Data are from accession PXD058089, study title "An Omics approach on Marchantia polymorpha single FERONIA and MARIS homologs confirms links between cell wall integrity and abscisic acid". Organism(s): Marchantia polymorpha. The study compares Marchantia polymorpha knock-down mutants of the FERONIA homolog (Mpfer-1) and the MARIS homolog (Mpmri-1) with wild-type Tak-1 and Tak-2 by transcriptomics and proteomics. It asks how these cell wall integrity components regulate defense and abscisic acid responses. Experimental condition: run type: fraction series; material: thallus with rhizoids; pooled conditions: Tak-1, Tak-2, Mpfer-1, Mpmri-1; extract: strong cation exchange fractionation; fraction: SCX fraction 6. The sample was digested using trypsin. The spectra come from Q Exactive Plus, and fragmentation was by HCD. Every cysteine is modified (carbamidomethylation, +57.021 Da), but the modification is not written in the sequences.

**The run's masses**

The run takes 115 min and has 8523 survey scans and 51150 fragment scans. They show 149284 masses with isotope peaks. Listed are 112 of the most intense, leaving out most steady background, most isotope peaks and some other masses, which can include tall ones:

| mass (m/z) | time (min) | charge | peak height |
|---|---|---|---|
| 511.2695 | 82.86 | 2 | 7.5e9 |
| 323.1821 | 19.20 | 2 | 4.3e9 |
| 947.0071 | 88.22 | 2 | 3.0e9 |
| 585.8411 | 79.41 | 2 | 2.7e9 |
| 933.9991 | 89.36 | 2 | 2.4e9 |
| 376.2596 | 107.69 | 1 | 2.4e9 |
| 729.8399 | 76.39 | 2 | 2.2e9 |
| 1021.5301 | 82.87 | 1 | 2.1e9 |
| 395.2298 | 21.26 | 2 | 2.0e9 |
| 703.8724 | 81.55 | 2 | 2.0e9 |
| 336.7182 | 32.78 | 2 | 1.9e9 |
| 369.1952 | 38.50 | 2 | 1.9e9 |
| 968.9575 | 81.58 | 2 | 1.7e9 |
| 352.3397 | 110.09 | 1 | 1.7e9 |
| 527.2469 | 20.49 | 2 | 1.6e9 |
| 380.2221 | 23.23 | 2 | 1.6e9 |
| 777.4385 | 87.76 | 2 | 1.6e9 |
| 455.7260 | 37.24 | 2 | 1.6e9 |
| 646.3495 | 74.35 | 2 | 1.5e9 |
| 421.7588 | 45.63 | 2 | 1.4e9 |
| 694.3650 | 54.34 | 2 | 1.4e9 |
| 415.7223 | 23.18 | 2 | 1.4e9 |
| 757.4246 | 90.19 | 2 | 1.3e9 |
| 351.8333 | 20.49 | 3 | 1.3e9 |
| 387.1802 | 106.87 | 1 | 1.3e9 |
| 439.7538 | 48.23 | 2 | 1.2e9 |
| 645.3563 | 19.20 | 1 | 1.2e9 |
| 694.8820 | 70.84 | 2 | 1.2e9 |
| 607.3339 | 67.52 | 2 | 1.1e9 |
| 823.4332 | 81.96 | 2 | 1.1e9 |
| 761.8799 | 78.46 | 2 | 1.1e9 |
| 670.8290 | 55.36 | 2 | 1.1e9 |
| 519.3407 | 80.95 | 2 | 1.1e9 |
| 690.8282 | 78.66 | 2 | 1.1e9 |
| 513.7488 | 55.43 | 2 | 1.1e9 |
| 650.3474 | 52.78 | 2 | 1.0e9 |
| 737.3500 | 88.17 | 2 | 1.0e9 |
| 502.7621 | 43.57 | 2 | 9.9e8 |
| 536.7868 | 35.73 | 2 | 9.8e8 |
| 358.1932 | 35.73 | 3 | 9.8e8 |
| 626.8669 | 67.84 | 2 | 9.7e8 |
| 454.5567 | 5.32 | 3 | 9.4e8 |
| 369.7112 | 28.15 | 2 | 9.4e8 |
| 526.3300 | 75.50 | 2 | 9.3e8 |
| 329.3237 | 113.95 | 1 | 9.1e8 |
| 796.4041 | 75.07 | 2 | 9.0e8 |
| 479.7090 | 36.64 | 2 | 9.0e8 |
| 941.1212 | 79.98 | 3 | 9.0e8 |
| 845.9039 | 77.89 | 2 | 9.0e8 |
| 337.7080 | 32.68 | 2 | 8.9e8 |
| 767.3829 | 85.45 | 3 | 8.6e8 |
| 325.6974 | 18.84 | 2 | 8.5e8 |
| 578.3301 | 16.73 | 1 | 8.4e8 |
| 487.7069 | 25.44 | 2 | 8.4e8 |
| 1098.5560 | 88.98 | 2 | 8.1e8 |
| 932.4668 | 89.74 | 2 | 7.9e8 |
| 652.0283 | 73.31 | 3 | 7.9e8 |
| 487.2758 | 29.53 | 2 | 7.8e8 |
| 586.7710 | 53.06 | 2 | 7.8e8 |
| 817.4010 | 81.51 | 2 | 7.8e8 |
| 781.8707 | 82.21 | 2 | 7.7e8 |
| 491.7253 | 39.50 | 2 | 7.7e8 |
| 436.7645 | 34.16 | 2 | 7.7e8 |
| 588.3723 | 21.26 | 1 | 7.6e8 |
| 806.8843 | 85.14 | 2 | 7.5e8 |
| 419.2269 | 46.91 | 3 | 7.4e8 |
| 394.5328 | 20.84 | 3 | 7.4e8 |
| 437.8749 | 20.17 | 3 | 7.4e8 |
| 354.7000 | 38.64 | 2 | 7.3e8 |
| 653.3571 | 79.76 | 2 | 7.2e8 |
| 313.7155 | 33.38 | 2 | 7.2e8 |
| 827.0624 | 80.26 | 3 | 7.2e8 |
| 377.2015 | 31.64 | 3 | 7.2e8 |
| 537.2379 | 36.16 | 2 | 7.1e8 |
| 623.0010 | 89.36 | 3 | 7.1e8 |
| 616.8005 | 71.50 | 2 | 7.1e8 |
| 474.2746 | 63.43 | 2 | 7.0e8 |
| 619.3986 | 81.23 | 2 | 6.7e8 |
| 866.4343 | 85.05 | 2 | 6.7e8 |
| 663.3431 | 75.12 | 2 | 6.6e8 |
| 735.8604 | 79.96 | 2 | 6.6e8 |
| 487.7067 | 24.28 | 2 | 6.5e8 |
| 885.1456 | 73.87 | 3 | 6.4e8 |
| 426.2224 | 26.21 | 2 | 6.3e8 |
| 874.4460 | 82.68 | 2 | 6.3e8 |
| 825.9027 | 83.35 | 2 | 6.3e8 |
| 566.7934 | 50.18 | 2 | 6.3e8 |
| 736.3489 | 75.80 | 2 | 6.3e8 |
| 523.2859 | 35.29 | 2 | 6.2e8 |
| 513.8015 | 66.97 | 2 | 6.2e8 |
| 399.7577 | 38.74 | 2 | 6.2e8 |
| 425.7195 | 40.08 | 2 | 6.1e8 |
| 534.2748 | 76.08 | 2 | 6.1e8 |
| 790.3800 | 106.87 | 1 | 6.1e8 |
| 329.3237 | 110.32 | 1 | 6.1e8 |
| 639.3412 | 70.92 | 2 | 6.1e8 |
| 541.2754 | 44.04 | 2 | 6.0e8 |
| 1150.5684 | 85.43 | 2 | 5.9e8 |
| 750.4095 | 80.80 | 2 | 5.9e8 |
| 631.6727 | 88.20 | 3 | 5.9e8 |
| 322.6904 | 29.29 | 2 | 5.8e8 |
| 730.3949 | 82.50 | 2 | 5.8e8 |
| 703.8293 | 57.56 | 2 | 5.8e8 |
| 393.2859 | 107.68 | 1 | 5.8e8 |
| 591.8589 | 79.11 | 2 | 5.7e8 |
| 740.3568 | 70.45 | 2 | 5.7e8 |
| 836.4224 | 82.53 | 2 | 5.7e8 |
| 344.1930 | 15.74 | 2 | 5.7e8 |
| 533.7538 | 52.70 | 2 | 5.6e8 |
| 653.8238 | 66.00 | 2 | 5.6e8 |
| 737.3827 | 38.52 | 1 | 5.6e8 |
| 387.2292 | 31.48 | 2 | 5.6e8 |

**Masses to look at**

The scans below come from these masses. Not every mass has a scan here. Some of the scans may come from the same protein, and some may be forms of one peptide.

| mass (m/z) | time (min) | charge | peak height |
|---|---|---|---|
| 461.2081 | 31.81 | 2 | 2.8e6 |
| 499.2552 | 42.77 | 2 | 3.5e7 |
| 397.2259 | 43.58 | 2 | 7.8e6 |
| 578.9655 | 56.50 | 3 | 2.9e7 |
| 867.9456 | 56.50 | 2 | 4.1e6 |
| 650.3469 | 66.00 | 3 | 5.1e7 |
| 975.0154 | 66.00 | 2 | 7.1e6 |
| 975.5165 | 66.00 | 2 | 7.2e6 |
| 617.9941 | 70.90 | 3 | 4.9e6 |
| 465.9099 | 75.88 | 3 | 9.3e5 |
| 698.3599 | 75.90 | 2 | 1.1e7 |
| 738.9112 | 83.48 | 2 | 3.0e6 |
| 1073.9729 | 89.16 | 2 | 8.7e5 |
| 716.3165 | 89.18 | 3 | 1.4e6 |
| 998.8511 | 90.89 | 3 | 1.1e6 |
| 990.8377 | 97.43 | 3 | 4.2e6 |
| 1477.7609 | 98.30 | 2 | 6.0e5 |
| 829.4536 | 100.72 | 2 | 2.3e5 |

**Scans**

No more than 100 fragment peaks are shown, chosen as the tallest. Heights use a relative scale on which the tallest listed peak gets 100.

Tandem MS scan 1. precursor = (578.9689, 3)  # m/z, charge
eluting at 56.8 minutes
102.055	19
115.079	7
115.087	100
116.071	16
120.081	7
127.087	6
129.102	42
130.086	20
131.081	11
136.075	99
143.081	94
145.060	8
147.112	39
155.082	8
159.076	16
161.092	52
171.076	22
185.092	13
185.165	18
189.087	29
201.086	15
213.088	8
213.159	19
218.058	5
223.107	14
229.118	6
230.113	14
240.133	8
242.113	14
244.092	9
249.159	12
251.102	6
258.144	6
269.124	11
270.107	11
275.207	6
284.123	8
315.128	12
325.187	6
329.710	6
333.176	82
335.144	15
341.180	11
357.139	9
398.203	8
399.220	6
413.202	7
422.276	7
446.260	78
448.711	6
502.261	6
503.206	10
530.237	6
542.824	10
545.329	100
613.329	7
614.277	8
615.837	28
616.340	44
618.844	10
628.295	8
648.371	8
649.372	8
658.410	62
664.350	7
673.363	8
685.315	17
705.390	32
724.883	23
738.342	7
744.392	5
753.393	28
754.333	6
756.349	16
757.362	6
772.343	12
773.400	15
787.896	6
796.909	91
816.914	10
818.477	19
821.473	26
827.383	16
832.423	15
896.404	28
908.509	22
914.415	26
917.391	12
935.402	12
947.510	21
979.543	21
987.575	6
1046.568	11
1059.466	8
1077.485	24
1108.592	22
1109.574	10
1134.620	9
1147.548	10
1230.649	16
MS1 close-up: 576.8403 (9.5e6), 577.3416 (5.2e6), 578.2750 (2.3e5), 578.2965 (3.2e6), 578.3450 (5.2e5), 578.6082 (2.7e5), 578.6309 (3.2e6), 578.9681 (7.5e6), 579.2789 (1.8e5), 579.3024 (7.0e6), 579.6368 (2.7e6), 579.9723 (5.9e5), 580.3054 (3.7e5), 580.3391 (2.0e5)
Peak assignments:
ion	m/z
y1	147.112
y3	333.176
y4	446.260
y5	545.329
y6	658.410
y6^2	329.710
y7	821.473
y8	908.509
y9	979.543
y10	1108.592
y11^2	618.844
y13^2	724.883
y14^2	753.393
y15^2	796.909
y16^2	832.423
b2	143.081
b3	230.113
b8	756.349
b9	827.383
b10	914.415
b11	1077.485
y1-H2O	129.102
y1-NH3	130.086
y2-H2O	258.144
y14-H2O^2	744.392
b4-H2O	269.124
b8-H2O	738.342
b10-H2O	896.404
b10-H2O^2	448.711
b11-H2O	1059.466
b11-H2O^2	530.237
a2	115.087
internal GP-CO	127.087
internal AS-CO	131.081
internal SG	145.060
internal GP	155.082
internal AS	159.076
internal PD-CO	185.092
internal IV-CO	185.165
internal EA	201.086
internal PD	213.088
internal IV	213.159
internal SY-CO	223.107
internal SGP	242.113
internal SY	251.102
internal GPD	270.107
internal PDK	341.180
internal SGPD	357.139
internal GPDK	398.203
internal VIGE	399.220
internal PDKEAS	628.295
imm(E)	102.055
imm(Y)	136.075
Matches:
- AASGPDKEASYIVIGEK, firm

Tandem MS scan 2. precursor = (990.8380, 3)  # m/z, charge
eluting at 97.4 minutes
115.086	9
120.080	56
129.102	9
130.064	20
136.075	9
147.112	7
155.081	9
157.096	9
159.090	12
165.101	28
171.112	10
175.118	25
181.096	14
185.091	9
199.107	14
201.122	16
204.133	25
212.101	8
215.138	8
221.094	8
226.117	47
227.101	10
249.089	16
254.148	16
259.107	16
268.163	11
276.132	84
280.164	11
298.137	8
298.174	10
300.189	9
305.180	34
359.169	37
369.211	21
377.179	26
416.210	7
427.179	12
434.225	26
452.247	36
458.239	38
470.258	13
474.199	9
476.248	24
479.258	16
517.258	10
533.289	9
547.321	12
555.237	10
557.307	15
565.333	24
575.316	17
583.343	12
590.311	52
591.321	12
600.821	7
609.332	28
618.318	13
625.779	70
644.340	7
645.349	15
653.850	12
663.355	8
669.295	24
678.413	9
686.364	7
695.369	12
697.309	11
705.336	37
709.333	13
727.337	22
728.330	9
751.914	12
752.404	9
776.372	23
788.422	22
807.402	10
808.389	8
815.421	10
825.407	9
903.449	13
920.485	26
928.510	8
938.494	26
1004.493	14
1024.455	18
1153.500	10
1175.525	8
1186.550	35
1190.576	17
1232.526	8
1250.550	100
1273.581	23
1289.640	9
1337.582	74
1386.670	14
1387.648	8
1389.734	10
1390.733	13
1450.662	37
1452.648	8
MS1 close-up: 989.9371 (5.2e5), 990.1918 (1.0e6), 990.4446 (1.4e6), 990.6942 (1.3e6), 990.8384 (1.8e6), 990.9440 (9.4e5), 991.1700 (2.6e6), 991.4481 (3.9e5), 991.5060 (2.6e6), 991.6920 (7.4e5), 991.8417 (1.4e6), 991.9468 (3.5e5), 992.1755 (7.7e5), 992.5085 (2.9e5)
Peak assignments:
ion	m/z
y1	147.112
y2	204.133
y3	305.180
y4	434.225
y5	533.289
y6	590.311
y7	705.336
y8	776.372
y10	1024.455
y11	1153.500
y12	1250.550
y12^2	625.779
y13	1337.582
y13^2	669.295
y14	1450.662
b2	276.132
b3	377.179
b4	476.248
b5	575.316
b7	825.407
b8	938.494
y1-H2O	129.102
y4-H2O	416.210
y12-CH4SO	1186.550
y13-CH4SO	1273.581
y14-CH4SO	1386.670
b2-NH3	259.107
b3-H2O	359.169
b4-H2O	458.239
b5-H2O	557.307
b6-H2O	644.340
b7-H2O	807.402
b7-NH3	808.389
b8-H2O	920.485
b13-H2O	1389.734
a5	547.321
internal GV	157.096
internal VA	171.112
internal PT-H2O	181.096
internal SP	185.091
internal PT	199.107
internal TV	201.122
internal TI	215.138
internal TM(ox)-CO	221.094
internal PE	227.101
internal TM(ox)	249.089
internal PTV-H2O	280.164
internal PTV	298.174
internal TVV	300.189
internal PTVA	369.211
internal PTVAT	470.258
internal PTVATI	583.343
imm(F)	120.080
imm(Y)	136.075
b13-H2O 13C	1390.733
Matches:
- FQTVVSYLPTVATILSPETM(ox)AN(deam)GVETGK, firm

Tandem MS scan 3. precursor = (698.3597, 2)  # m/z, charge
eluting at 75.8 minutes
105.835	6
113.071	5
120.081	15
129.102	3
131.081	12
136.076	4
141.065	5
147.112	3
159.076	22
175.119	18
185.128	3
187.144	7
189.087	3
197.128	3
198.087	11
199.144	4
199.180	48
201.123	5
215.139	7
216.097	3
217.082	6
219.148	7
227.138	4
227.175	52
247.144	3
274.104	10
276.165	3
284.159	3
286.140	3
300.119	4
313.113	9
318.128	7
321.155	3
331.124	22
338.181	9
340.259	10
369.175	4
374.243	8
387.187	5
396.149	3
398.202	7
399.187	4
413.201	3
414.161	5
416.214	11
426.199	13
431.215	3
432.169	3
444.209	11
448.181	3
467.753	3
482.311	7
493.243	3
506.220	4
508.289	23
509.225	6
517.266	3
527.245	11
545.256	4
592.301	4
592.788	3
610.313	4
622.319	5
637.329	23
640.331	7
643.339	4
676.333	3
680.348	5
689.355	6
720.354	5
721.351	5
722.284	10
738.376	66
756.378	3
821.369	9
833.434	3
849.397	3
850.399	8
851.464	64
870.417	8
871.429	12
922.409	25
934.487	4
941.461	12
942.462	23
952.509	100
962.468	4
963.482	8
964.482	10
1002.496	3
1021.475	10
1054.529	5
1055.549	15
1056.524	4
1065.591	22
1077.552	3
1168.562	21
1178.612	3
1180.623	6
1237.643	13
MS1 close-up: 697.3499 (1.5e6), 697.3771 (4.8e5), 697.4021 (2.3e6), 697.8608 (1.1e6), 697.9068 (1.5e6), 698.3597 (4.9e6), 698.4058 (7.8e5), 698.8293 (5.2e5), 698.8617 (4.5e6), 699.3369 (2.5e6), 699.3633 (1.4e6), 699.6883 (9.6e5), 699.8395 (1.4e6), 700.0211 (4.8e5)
Peak assignments:
ion	m/z
y1	175.119
y2	338.181
y4	508.289
y5	637.329
y6	738.376
y7	851.464
y8	952.509
y9	1065.591
y10	1180.623
y11	1237.643
b2	159.076
b3	216.097
b4	331.124
b5	444.209
b6	545.256
y2-NH3	321.155
y6-NH3	721.351
y8-H2O^2	467.753
y11-H2O^2	610.313
b2-H2O	141.065
b3-H2O	198.087
b4-H2O	313.113
b5-H2O	426.199
b6-H2O	527.245
b7-H2O	640.331
b9-H2O	870.417
a2	131.081
a5	416.214
precursor-H2O^2	689.355
internal LT-CO	187.144
internal LT-H2O	197.128
internal LT	215.139
internal TGD	274.104
internal GDL	286.140
internal TGDL	387.187
imm(Y)	136.076
Matches:
- GTGDLTLTEGLYR, firm

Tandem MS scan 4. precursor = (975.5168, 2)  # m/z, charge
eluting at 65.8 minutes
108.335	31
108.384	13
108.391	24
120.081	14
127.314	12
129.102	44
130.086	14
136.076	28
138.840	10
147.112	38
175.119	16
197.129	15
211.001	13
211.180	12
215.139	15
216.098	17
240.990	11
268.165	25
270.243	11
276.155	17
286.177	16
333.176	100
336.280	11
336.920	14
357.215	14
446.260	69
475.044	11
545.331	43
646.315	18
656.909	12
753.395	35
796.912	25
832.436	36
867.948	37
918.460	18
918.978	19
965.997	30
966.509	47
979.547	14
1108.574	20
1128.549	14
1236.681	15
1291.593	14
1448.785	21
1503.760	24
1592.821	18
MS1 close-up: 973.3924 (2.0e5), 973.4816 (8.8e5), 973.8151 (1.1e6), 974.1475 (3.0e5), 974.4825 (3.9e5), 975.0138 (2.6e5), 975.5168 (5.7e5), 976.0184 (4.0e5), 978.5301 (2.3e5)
Peak assignments:
ion	m/z
y1	147.112
y2	276.155
y3	333.176
y4	446.260
y5	545.331
y9	979.547
y10	1108.574
y11	1236.681
y14^2	753.395
y15	1592.821
y15^2	796.912
y16^2	832.436
y17^2	867.948
y18^2	918.460
b2	215.139
b3	286.177
b4	357.215
b12	1128.549
b13^2	646.315
b15	1503.760
y1-H2O	129.102
y1-NH3	130.086
b2-H2O	197.129
b3-H2O	268.165
precursor-H2O^2	965.997
precursor-NH3^2	966.509
internal ASG	216.098
imm(Y)	136.076
Matches:
- LTAASGPDKEASYIVIGEK picked at isotope +1, firm

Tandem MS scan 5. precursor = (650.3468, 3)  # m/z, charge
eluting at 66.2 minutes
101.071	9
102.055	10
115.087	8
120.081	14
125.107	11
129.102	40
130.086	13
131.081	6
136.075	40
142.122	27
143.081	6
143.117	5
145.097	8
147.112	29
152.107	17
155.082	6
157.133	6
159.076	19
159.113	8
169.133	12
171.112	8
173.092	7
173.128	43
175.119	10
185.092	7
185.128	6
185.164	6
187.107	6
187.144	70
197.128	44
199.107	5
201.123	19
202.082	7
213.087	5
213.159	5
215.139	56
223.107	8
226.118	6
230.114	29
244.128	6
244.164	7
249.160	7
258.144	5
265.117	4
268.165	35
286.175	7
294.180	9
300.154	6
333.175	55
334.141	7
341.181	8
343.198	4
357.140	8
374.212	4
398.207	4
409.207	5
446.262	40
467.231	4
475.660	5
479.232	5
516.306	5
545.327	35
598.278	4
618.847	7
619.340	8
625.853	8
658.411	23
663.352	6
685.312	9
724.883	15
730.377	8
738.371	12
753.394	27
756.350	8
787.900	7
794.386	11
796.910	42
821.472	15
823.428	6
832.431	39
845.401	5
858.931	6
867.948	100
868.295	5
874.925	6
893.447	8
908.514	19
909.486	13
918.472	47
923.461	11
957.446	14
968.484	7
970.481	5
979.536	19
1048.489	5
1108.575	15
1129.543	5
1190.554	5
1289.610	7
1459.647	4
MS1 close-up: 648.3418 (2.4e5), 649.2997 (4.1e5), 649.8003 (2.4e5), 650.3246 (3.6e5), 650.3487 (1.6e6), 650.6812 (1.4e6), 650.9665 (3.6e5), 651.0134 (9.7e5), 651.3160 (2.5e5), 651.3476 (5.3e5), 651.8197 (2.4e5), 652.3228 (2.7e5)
Against scan 1, the neutral mass is about 214.13 Da heavier. The peaks in common include scan 1's y8, y9, y10, y11^2, y13^2, y14^2, y15^2 and y16^2. Moved by the same mass: scan 1's b8 to 970.481 (b10 here).
Peak assignments:
ion	m/z
y1	147.112
y3	333.175
y4	446.262
y5	545.327
y6	658.411
y7	821.472
y8	908.514
y9	979.536
y10	1108.575
y11^2	618.847
y13^2	724.883
y14^2	753.394
y15^2	796.910
y16^2	832.431
y17^2	867.948
y18^2	918.472
b2	215.139
b3	286.175
b10	970.481
y1-H2O	129.102
y1-NH3	130.086
y2-H2O	258.144
y15-H2O^2	787.900
y17-H2O^2	858.931
b2-H2O	197.128
b3-H2O	268.165
b9-H2O	823.428
b18-NH3^2	893.447
a2	187.144
internal AA-CO	115.087
internal AS-CO	131.081
internal AA	143.081
internal IG-CO	143.117
internal TA-CO	145.097
internal GP	155.082
internal AS	159.076
internal IG	171.112
internal TA	173.092
internal PD-CO	185.092
internal IV-CO	185.164
internal PD	213.087
internal IV	213.159
internal AAS	230.114
internal DK	244.128
internal IGE	300.154
internal PDK	341.181
internal SGPD	357.140
imm(E)	102.055
imm(Y)	136.075
Matches:
- LTAASGPDKEASYIVIGEK, firm

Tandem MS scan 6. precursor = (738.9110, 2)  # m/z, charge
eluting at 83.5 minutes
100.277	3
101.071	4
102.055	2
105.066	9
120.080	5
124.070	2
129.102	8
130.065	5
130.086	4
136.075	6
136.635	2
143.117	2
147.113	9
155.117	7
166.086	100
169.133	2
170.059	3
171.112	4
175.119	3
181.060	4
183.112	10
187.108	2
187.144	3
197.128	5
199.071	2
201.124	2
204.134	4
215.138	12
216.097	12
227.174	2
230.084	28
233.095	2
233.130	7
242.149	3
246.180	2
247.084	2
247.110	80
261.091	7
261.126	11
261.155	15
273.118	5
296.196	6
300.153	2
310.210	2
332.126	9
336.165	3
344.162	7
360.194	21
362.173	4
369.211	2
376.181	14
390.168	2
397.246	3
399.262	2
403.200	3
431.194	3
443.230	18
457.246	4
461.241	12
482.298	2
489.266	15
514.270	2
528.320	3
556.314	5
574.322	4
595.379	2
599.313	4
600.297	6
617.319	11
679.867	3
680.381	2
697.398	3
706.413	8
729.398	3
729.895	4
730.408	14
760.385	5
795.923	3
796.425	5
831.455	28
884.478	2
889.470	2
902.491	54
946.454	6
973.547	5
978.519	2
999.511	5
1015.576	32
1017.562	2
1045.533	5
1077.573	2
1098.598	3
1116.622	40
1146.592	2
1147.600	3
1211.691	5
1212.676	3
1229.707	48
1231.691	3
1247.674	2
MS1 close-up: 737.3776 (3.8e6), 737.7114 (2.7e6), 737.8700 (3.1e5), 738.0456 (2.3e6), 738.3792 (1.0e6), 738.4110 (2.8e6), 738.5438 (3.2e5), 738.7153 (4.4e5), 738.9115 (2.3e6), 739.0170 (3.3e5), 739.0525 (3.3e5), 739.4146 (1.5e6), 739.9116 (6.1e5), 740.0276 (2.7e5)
Peak assignments:
ion	m/z
y1	147.113
y2	204.134
y3	261.155
y4	376.181
y5	489.266
y6	617.319
y7	730.408
y8	831.455
y9	902.491
y10	1015.576
y11	1116.622
y12	1229.707
b2	247.110
b3	360.194
b4	461.241
b5	574.322
y1-H2O	129.102
y1-NH3	130.086
y2-NH3	187.108
y6-H2O	599.313
y6-NH3	600.297
y9-H2O	884.478
y12-H2O	1211.691
y12-NH3	1212.676
y13-H2O^2	679.867
b2-CH4SO	183.112
b3-CH4SO	296.196
b4-CH4SO	397.246
b4-H2O	443.230
b5-H2O	556.314
precursor-CH4SO^2	706.413
precursor-H2O^2	729.398
precursor-NH3^2	729.895
internal LT-CO	187.144
internal LT-H2O	197.128
internal LT	215.138
internal M(ox)L-CO	233.130
internal LQ	242.149
internal M(ox)L	261.126
internal M(ox)LT-H2O	344.162
internal M(ox)LT	362.173
internal LTLA	399.262
imm(Q)	101.071
Matches:
- VM(ox)LTLATLQLDGGK picked at isotope +1, firm

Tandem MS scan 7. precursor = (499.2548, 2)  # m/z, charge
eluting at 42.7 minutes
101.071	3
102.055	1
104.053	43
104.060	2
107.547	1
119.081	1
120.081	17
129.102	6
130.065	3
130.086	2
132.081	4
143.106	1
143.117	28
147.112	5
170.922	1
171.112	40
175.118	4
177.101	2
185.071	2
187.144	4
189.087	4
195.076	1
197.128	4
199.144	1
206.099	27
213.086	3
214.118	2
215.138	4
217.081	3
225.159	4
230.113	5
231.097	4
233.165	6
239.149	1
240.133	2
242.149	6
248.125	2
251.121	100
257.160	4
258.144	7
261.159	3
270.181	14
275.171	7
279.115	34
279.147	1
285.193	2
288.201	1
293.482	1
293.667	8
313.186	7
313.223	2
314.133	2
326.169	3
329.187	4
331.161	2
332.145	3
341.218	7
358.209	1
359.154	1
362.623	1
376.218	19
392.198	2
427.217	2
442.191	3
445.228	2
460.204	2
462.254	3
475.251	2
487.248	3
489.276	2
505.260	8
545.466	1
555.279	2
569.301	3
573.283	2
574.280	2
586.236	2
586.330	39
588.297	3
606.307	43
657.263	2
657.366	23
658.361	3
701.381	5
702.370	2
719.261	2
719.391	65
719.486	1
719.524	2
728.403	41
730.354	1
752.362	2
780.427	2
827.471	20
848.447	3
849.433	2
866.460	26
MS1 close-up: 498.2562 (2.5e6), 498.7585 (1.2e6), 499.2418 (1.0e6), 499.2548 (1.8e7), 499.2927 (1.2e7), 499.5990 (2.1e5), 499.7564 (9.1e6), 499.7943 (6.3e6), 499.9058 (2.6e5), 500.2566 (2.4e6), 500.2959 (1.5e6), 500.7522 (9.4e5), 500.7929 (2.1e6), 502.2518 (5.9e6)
Peak assignments:
ion	m/z
y1	147.112
y2	275.171
y3	376.218
y4	505.260
y5	606.307
y6	719.391
y7	866.460
b2	279.115
b3	392.198
y1-H2O	129.102
y1-NH3	130.086
y2-H2O	257.160
y2-NH3	258.144
y3-H2O	358.209
y4-H2O	487.248
y5-H2O	588.297
y6-H2O	701.381
y6-NH3	702.370
y7-H2O	848.447
y7-NH3	849.433
a2	251.121
internal IT-CO	187.144
internal IT-H2O	197.128
internal TE-H2O	213.086
internal IT	215.138
internal TQ	230.113
internal TE	231.097
internal FI-CO	233.165
internal FI	261.159
internal TET-H2O	314.133
internal TET	332.145
internal ETQ	359.154
internal ITET	445.228
internal TETQ	460.204
imm(Q)	101.071
imm(E)	102.055
imm(M)	104.053
imm(F)	120.081
Matches:
- MFITETQK, firm
Apparently also in the isolation window: AVVAAPSNLR [z=2] - b2 171.112, y1 175.118, b3 270.181, y2 288.201, b4 341.218, y4 489.276, y5 586.330, y6 657.366, y7 728.403, y8 827.471

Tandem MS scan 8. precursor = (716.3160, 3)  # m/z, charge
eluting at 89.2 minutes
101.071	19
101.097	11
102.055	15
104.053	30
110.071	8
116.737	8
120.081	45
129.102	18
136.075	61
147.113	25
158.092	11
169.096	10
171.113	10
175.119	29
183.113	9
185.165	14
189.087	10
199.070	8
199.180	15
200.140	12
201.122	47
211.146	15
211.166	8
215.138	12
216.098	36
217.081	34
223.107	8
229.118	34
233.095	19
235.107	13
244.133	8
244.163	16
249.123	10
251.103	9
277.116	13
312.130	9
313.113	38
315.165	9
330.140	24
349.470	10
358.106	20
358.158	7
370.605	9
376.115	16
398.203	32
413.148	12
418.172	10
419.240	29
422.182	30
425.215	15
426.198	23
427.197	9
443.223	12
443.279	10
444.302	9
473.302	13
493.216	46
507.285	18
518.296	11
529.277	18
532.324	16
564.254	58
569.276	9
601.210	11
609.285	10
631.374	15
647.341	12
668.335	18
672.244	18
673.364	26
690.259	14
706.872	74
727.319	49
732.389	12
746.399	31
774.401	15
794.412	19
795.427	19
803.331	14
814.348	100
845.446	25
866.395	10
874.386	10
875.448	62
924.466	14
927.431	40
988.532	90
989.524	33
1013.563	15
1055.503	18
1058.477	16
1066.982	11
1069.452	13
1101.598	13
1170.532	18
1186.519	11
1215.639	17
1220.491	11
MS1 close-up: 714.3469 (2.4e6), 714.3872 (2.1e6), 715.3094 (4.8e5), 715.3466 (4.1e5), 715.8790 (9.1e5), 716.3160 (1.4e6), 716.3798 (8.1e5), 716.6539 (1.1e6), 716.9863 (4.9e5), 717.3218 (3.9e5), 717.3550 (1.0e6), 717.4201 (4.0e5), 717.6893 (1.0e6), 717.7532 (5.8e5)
Peak assignments:
ion	m/z
y1	175.119
y3	422.182
y4	493.216
y5	564.254
y6	727.319
y7	814.348
y8	927.431
y9	1058.477
y10	1186.519
b2	217.081
b7	690.259
b8	803.331
b9	874.386
b12	1220.491
y1-NH3	158.092
b2-H2O	199.070
b6-H2O	601.210
b7-H2O	672.244
a2	189.087
internal ASQM	418.172
imm(Q)	101.071
imm(E)	102.055
imm(M)	104.053
imm(Y)	136.075
Matches:
- SETDGEAIASQMISYAASCR, firm
Apparently also in the isolation window: QSNILEDLETLR [z=2] - b2 216.098, b3 330.140, b4 443.223, y5 631.374, y6 746.399, y7 875.448, y8 988.532

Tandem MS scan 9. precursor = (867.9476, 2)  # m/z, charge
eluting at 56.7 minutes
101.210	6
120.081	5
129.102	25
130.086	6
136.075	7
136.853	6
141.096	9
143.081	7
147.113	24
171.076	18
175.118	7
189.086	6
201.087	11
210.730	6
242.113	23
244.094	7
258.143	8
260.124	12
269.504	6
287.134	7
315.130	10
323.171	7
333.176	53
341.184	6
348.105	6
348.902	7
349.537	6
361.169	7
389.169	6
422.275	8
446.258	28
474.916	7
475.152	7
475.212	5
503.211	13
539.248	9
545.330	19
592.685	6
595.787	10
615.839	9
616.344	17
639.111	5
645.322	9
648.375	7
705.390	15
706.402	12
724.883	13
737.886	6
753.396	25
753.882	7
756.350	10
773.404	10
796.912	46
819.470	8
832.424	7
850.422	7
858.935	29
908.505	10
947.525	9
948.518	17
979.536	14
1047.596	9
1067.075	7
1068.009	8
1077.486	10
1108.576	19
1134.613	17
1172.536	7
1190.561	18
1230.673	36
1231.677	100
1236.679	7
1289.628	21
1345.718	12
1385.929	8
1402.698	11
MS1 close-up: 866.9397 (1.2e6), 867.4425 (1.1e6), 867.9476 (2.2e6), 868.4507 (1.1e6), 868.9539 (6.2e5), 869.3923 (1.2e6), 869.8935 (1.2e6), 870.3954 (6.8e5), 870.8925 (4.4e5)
Same neutral mass as scan 1, at another charge and at about the same time. Recurring here: that scan's y5, y8, y9, y10, y13^2, y14^2, y15^2 and y16^2.
Peak assignments:
ion	m/z
y1	147.113
y3	333.176
y4	446.258
y5	545.330
y8	908.505
y9	979.536
y10	1108.576
y11	1236.679
y13^2	724.883
y14^2	753.396
y15^2	796.912
y16^2	832.424
b2	143.081
b4	287.134
b8	756.350
b11	1077.486
b11^2	539.248
b12	1190.561
b12^2	595.787
b13	1289.628
b13^2	645.322
b14	1402.698
y1-H2O	129.102
y1-NH3	130.086
y2-H2O	258.143
b12-H2O	1172.536
precursor-H2O^2	858.935
internal EA	201.087
internal SGP	242.113
internal PDK	341.184
imm(Y)	136.075
Matches:
- AASGPDKEASYIVIGEK, firm

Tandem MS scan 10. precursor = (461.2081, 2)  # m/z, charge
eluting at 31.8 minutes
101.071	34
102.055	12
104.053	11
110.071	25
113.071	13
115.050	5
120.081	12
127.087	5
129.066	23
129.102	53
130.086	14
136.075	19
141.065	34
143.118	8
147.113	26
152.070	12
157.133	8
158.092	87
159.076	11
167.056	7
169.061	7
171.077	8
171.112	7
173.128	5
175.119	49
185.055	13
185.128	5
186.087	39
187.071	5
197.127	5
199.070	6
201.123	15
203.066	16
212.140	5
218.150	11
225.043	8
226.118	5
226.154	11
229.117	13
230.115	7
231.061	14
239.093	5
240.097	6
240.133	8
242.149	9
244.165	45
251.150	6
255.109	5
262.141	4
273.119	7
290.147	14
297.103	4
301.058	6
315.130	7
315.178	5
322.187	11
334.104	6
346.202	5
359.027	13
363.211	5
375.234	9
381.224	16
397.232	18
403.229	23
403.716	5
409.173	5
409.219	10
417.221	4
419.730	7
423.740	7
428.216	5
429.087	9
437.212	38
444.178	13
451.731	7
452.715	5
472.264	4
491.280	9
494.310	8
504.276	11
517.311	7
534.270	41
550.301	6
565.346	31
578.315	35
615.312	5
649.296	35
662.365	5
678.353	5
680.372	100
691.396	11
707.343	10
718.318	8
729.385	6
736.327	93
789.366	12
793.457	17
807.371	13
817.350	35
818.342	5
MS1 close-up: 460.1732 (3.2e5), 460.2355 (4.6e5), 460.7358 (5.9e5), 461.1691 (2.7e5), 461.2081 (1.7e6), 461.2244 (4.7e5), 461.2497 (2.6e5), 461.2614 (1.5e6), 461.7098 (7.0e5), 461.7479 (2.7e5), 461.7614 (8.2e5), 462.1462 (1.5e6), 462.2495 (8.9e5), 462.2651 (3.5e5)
Peak assignments:
ion	m/z
y1	175.119
y2	290.147
y3	403.229
y4	534.270
y5	649.296
y6	736.327
y7	807.371
b2	186.087
b3	273.119
y6-H2O	718.318
b2-NH3	169.061
b3-H2O	255.109
a2	158.092
internal SDM	334.104
imm(M)	104.053
Matches:
- NASDMLDR, firm
Apparently also in the isolation window: GAIDALHPK [z=2] - b2 129.066, y1 147.113, b3 242.149, y2 244.165, y3 381.224, b5 428.216, y4 494.310, y5 565.346, b7 678.353, y6 680.372, y7 793.457

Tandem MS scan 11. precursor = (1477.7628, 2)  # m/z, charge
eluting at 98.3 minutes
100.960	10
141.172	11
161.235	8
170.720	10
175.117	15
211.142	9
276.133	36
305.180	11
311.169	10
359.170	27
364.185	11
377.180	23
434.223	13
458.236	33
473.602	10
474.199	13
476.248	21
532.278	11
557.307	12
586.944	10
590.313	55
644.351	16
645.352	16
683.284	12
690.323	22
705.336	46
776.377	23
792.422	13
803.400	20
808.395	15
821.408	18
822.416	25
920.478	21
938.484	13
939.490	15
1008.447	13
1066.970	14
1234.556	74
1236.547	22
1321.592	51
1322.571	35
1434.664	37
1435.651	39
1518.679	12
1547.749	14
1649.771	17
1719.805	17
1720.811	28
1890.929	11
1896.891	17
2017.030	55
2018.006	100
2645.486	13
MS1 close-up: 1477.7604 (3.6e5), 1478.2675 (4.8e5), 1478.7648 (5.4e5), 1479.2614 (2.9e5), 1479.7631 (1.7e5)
Against scan 2, the neutral mass is about 15.98 Da lighter. The peaks in common include that scan's b3, b4, b8, y3, y4, y6, y7 and y8. Shifted by that mass: that scan's y12 to 1234.556, y13 to 1321.592, y14 to 1434.664.
Peak assignments:
ion	m/z
y3	305.180
y4	434.223
y6	590.313
y7	705.336
y8	776.377
y10	1008.447
y12	1234.556
y13	1321.592
y14	1434.664
y15	1547.749
y17	1719.805
y20	2017.030
b2	276.133
b3	377.180
b4	476.248
b8	938.484
b3-H2O	359.170
b4-H2O	458.236
b5-H2O	557.307
b7-NH3	808.395
b8-H2O	920.478
internal LP	211.142
internal SYL	364.185
b8 13C	939.490
y17 13C	1720.811
Matches:
- FQTVVSYLPTVATILSPETMAN(deam)GVETGK, firm

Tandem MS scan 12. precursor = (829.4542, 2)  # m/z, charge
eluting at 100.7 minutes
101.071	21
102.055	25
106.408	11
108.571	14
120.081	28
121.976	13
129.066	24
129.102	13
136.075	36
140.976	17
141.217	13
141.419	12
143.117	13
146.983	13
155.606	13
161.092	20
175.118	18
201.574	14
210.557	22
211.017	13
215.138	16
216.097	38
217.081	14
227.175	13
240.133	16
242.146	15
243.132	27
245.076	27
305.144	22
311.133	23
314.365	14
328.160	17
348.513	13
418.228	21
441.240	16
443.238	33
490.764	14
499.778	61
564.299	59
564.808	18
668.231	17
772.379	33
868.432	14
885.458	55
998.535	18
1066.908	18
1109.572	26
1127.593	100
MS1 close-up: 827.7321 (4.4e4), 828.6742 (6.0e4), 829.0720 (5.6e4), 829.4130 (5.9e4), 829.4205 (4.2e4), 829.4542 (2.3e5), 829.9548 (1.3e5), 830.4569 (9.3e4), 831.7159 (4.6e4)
Peak assignments:
ion	m/z
y2	161.092
y4	305.144
y5	418.228
b3	328.160
b4	441.240
b7	772.379
b8	885.458
b9	998.535
b10	1127.593
b3-NH3	311.133
b8-NH3	868.432
b10-H2O	1109.572
a1	101.071
internal SGA	216.097
imm(E)	102.055
Matches:
- QAQITTELIEIISGAA, firm

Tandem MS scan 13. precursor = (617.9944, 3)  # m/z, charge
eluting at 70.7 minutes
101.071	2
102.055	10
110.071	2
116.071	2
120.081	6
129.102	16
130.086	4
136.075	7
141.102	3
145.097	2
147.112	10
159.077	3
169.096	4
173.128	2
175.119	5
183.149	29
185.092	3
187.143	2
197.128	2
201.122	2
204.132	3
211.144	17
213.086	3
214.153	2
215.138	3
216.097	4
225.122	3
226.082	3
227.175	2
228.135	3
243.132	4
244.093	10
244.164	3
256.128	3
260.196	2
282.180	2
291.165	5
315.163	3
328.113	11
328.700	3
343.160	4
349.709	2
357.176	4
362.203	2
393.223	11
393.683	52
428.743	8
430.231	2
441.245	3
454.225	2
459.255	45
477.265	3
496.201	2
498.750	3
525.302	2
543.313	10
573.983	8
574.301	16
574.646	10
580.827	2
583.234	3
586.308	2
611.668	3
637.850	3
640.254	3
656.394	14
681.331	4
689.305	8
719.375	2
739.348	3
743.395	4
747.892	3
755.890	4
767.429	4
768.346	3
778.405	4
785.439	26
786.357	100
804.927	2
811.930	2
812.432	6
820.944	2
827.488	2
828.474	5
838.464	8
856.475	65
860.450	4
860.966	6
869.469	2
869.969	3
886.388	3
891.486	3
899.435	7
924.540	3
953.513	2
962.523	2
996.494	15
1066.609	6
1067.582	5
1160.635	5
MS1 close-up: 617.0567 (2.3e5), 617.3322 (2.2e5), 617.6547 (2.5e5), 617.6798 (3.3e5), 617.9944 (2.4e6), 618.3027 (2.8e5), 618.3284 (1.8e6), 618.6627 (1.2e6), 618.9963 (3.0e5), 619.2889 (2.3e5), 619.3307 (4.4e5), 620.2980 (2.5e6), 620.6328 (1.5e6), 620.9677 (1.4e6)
Peak assignments:
ion	m/z
y1	147.112
y2	204.132
y3	291.165
y4	362.203
y5	459.255
y7	689.305
y8	786.357
y8^2	393.683
y9	899.435
y10	996.494
y10^2	498.750
b4	430.231
b5	543.313
b6	656.394
b6^2	328.700
b7	785.439
b7^2	393.223
b8	856.475
b8^2	428.743
b9	953.513
b9^2	477.265
b10	1066.609
y1-H2O	129.102
y1-NH3	130.086
y5-H2O	441.245
y8-H2O	768.346
b5-H2O	525.302
b7-H2O	767.429
b8-H2O	838.464
a8	828.474
internal AP-CO	141.102
internal AS	159.077
internal AP	169.096
internal PL-CO	183.149
internal PD-CO	185.092
internal PL	211.144
internal PD	213.086
internal EL-CO	215.138
internal ASG	216.097
internal EL-H2O	225.122
internal LL	227.175
internal EL	243.132
internal PAS	256.128
internal APL	282.180
internal PDD	328.113
internal PDDPA	496.201
internal PDDPAS	583.234
imm(E)	102.055
Matches:
- KATELLEAPLPDDPASGK, firm

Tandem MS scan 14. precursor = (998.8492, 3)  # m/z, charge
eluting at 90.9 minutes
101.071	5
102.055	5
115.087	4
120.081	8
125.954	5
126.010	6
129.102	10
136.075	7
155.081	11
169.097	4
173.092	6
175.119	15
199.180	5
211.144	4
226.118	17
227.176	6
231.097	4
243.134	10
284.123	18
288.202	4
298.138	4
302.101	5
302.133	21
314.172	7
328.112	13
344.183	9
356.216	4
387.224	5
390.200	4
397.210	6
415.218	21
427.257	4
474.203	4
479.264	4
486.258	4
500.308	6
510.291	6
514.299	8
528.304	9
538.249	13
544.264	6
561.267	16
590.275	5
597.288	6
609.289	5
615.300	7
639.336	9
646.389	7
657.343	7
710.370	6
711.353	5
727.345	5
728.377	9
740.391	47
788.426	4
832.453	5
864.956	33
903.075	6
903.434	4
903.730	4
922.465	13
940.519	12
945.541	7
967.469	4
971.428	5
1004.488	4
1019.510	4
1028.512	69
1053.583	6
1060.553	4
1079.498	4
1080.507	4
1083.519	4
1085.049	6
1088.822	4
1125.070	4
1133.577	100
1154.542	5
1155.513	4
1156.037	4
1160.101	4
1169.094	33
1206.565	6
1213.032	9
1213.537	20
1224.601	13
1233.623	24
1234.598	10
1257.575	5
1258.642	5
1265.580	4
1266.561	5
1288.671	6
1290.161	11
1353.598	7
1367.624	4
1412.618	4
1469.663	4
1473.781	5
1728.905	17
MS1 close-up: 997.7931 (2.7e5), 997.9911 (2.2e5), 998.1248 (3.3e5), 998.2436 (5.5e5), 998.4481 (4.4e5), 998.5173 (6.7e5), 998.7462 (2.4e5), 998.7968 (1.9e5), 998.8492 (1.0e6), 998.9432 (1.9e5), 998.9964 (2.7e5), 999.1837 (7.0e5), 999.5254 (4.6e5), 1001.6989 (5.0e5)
Peak assignments:
ion	m/z
y1	175.119
y6	646.389
y8	832.453
y9	945.541
y10	1060.553
y12	1288.671
y14	1473.781
y17	1728.905
y17^2	864.956
y18^2	922.465
y20^2	1028.512
y21^2	1085.049
y22^2	1133.577
y23^2	1169.094
y24^2	1233.623
y25^2	1290.161
b2	173.092
b3	302.133
b4	415.218
b5	528.304
b6	657.343
b7	728.377
y20-H2O^2	1019.510
y22-NH3^2	1125.070
y23-H2O^2	1160.101
y24-H2O^2	1224.601
b2-H2O	155.081
b3-H2O	284.123
b4-H2O	397.210
b5-H2O	510.291
b6-H2O	639.336
b7-H2O	710.370
a4	387.224
a5	500.308
internal AP	169.097
internal LL-CO	199.180
internal PL	211.144
internal LL	227.176
internal TE	231.097
internal EL	243.134
internal EAP	298.138
internal LEA	314.172
internal PDD	328.112
internal TEL	344.183
internal ELL	356.216
internal LLEA	427.257
internal PLPDD	538.249
imm(E)	102.055
Matches:
- ATELLEAPLPDDPASGKDLDLADVTSLAR picked at isotope +1, firm

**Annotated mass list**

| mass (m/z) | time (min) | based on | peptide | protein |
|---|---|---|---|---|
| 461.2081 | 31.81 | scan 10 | NASDMLDR | ATP synthase subunit gamma, mitochondrial (A0AAF6BWB4) |
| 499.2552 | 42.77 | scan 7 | MFITETQK | ATP synthase subunit gamma, mitochondrial (A0AAF6BWB4) |
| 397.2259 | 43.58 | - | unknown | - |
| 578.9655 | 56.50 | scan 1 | AASGPDKEASYIVIGEK | ATP synthase subunit gamma, mitochondrial (A0AAF6BWB4) |
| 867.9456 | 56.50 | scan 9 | AASGPDKEASYIVIGEK | ATP synthase subunit gamma, mitochondrial (A0AAF6BWB4) |
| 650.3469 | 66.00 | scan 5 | LTAASGPDKEASYIVIGEK | ATP synthase subunit gamma, mitochondrial (A0AAF6BWB4) |
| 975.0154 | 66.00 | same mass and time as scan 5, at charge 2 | LTAASGPDKEASYIVIGEK | ATP synthase subunit gamma, mitochondrial (A0AAF6BWB4) |
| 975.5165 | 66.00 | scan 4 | LTAASGPDKEASYIVIGEK picked at isotope +1 | ATP synthase subunit gamma, mitochondrial (A0AAF6BWB4) |
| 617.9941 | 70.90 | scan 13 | KATELLEAPLPDDPASGK | MalT-like TPR region domain-containing protein (A0AAF6AUT6) |
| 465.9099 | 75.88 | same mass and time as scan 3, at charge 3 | GTGDLTLTEGLYR | MalT-like TPR region domain-containing protein (A0AAF6AUT6) |
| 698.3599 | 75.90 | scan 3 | GTGDLTLTEGLYR | MalT-like TPR region domain-containing protein (A0AAF6AUT6) |
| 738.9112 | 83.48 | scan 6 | VM(ox)LTLATLQLDGGK picked at isotope +1 | MalT-like TPR region domain-containing protein (A0AAF6AUT6) |
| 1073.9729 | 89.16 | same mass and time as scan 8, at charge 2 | SETDGEAIASQMISYAASCR | MalT-like TPR region domain-containing protein (A0AAF6AUT6) |
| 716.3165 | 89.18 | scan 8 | SETDGEAIASQMISYAASCR | MalT-like TPR region domain-containing protein (A0AAF6AUT6) |
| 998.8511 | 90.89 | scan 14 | ATELLEAPLPDDPASGKDLDLADVTSLAR picked at isotope +1 | MalT-like TPR region domain-containing protein (A0AAF6AUT6) |
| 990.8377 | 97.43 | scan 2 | FQTVVSYLPTVATILSPETM(ox)AN(deam)GVETGK | ATP synthase subunit gamma, mitochondrial (A0AAF6BWB4) |
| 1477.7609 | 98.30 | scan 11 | FQTVVSYLPTVATILSPETMAN(deam)GVETGK | ATP synthase subunit gamma, mitochondrial (A0AAF6BWB4) |
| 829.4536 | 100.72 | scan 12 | QAQITTELIEIISGAA | ATP synthase subunit gamma, mitochondrial (A0AAF6BWB4) |

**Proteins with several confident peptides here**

- Scans 1, 2, 4, 5, 7, 9, 10, 11 and 12: 6 peptides of ATP synthase subunit gamma, mitochondrial (Mp_7g05150, A0AAF6BWB4). These scans cover residues 141-159, 174-181, 212-239, 295-302 and 312-327 of its 332 residues.
- Scans 3, 6, 8, 13 and 14: 5 peptides of MalT-like TPR region domain-containing protein (Mp_1g27260, A0AAF6AUT6). These scans cover residues 92-111, 145-158 and 382-424 of its 496 residues.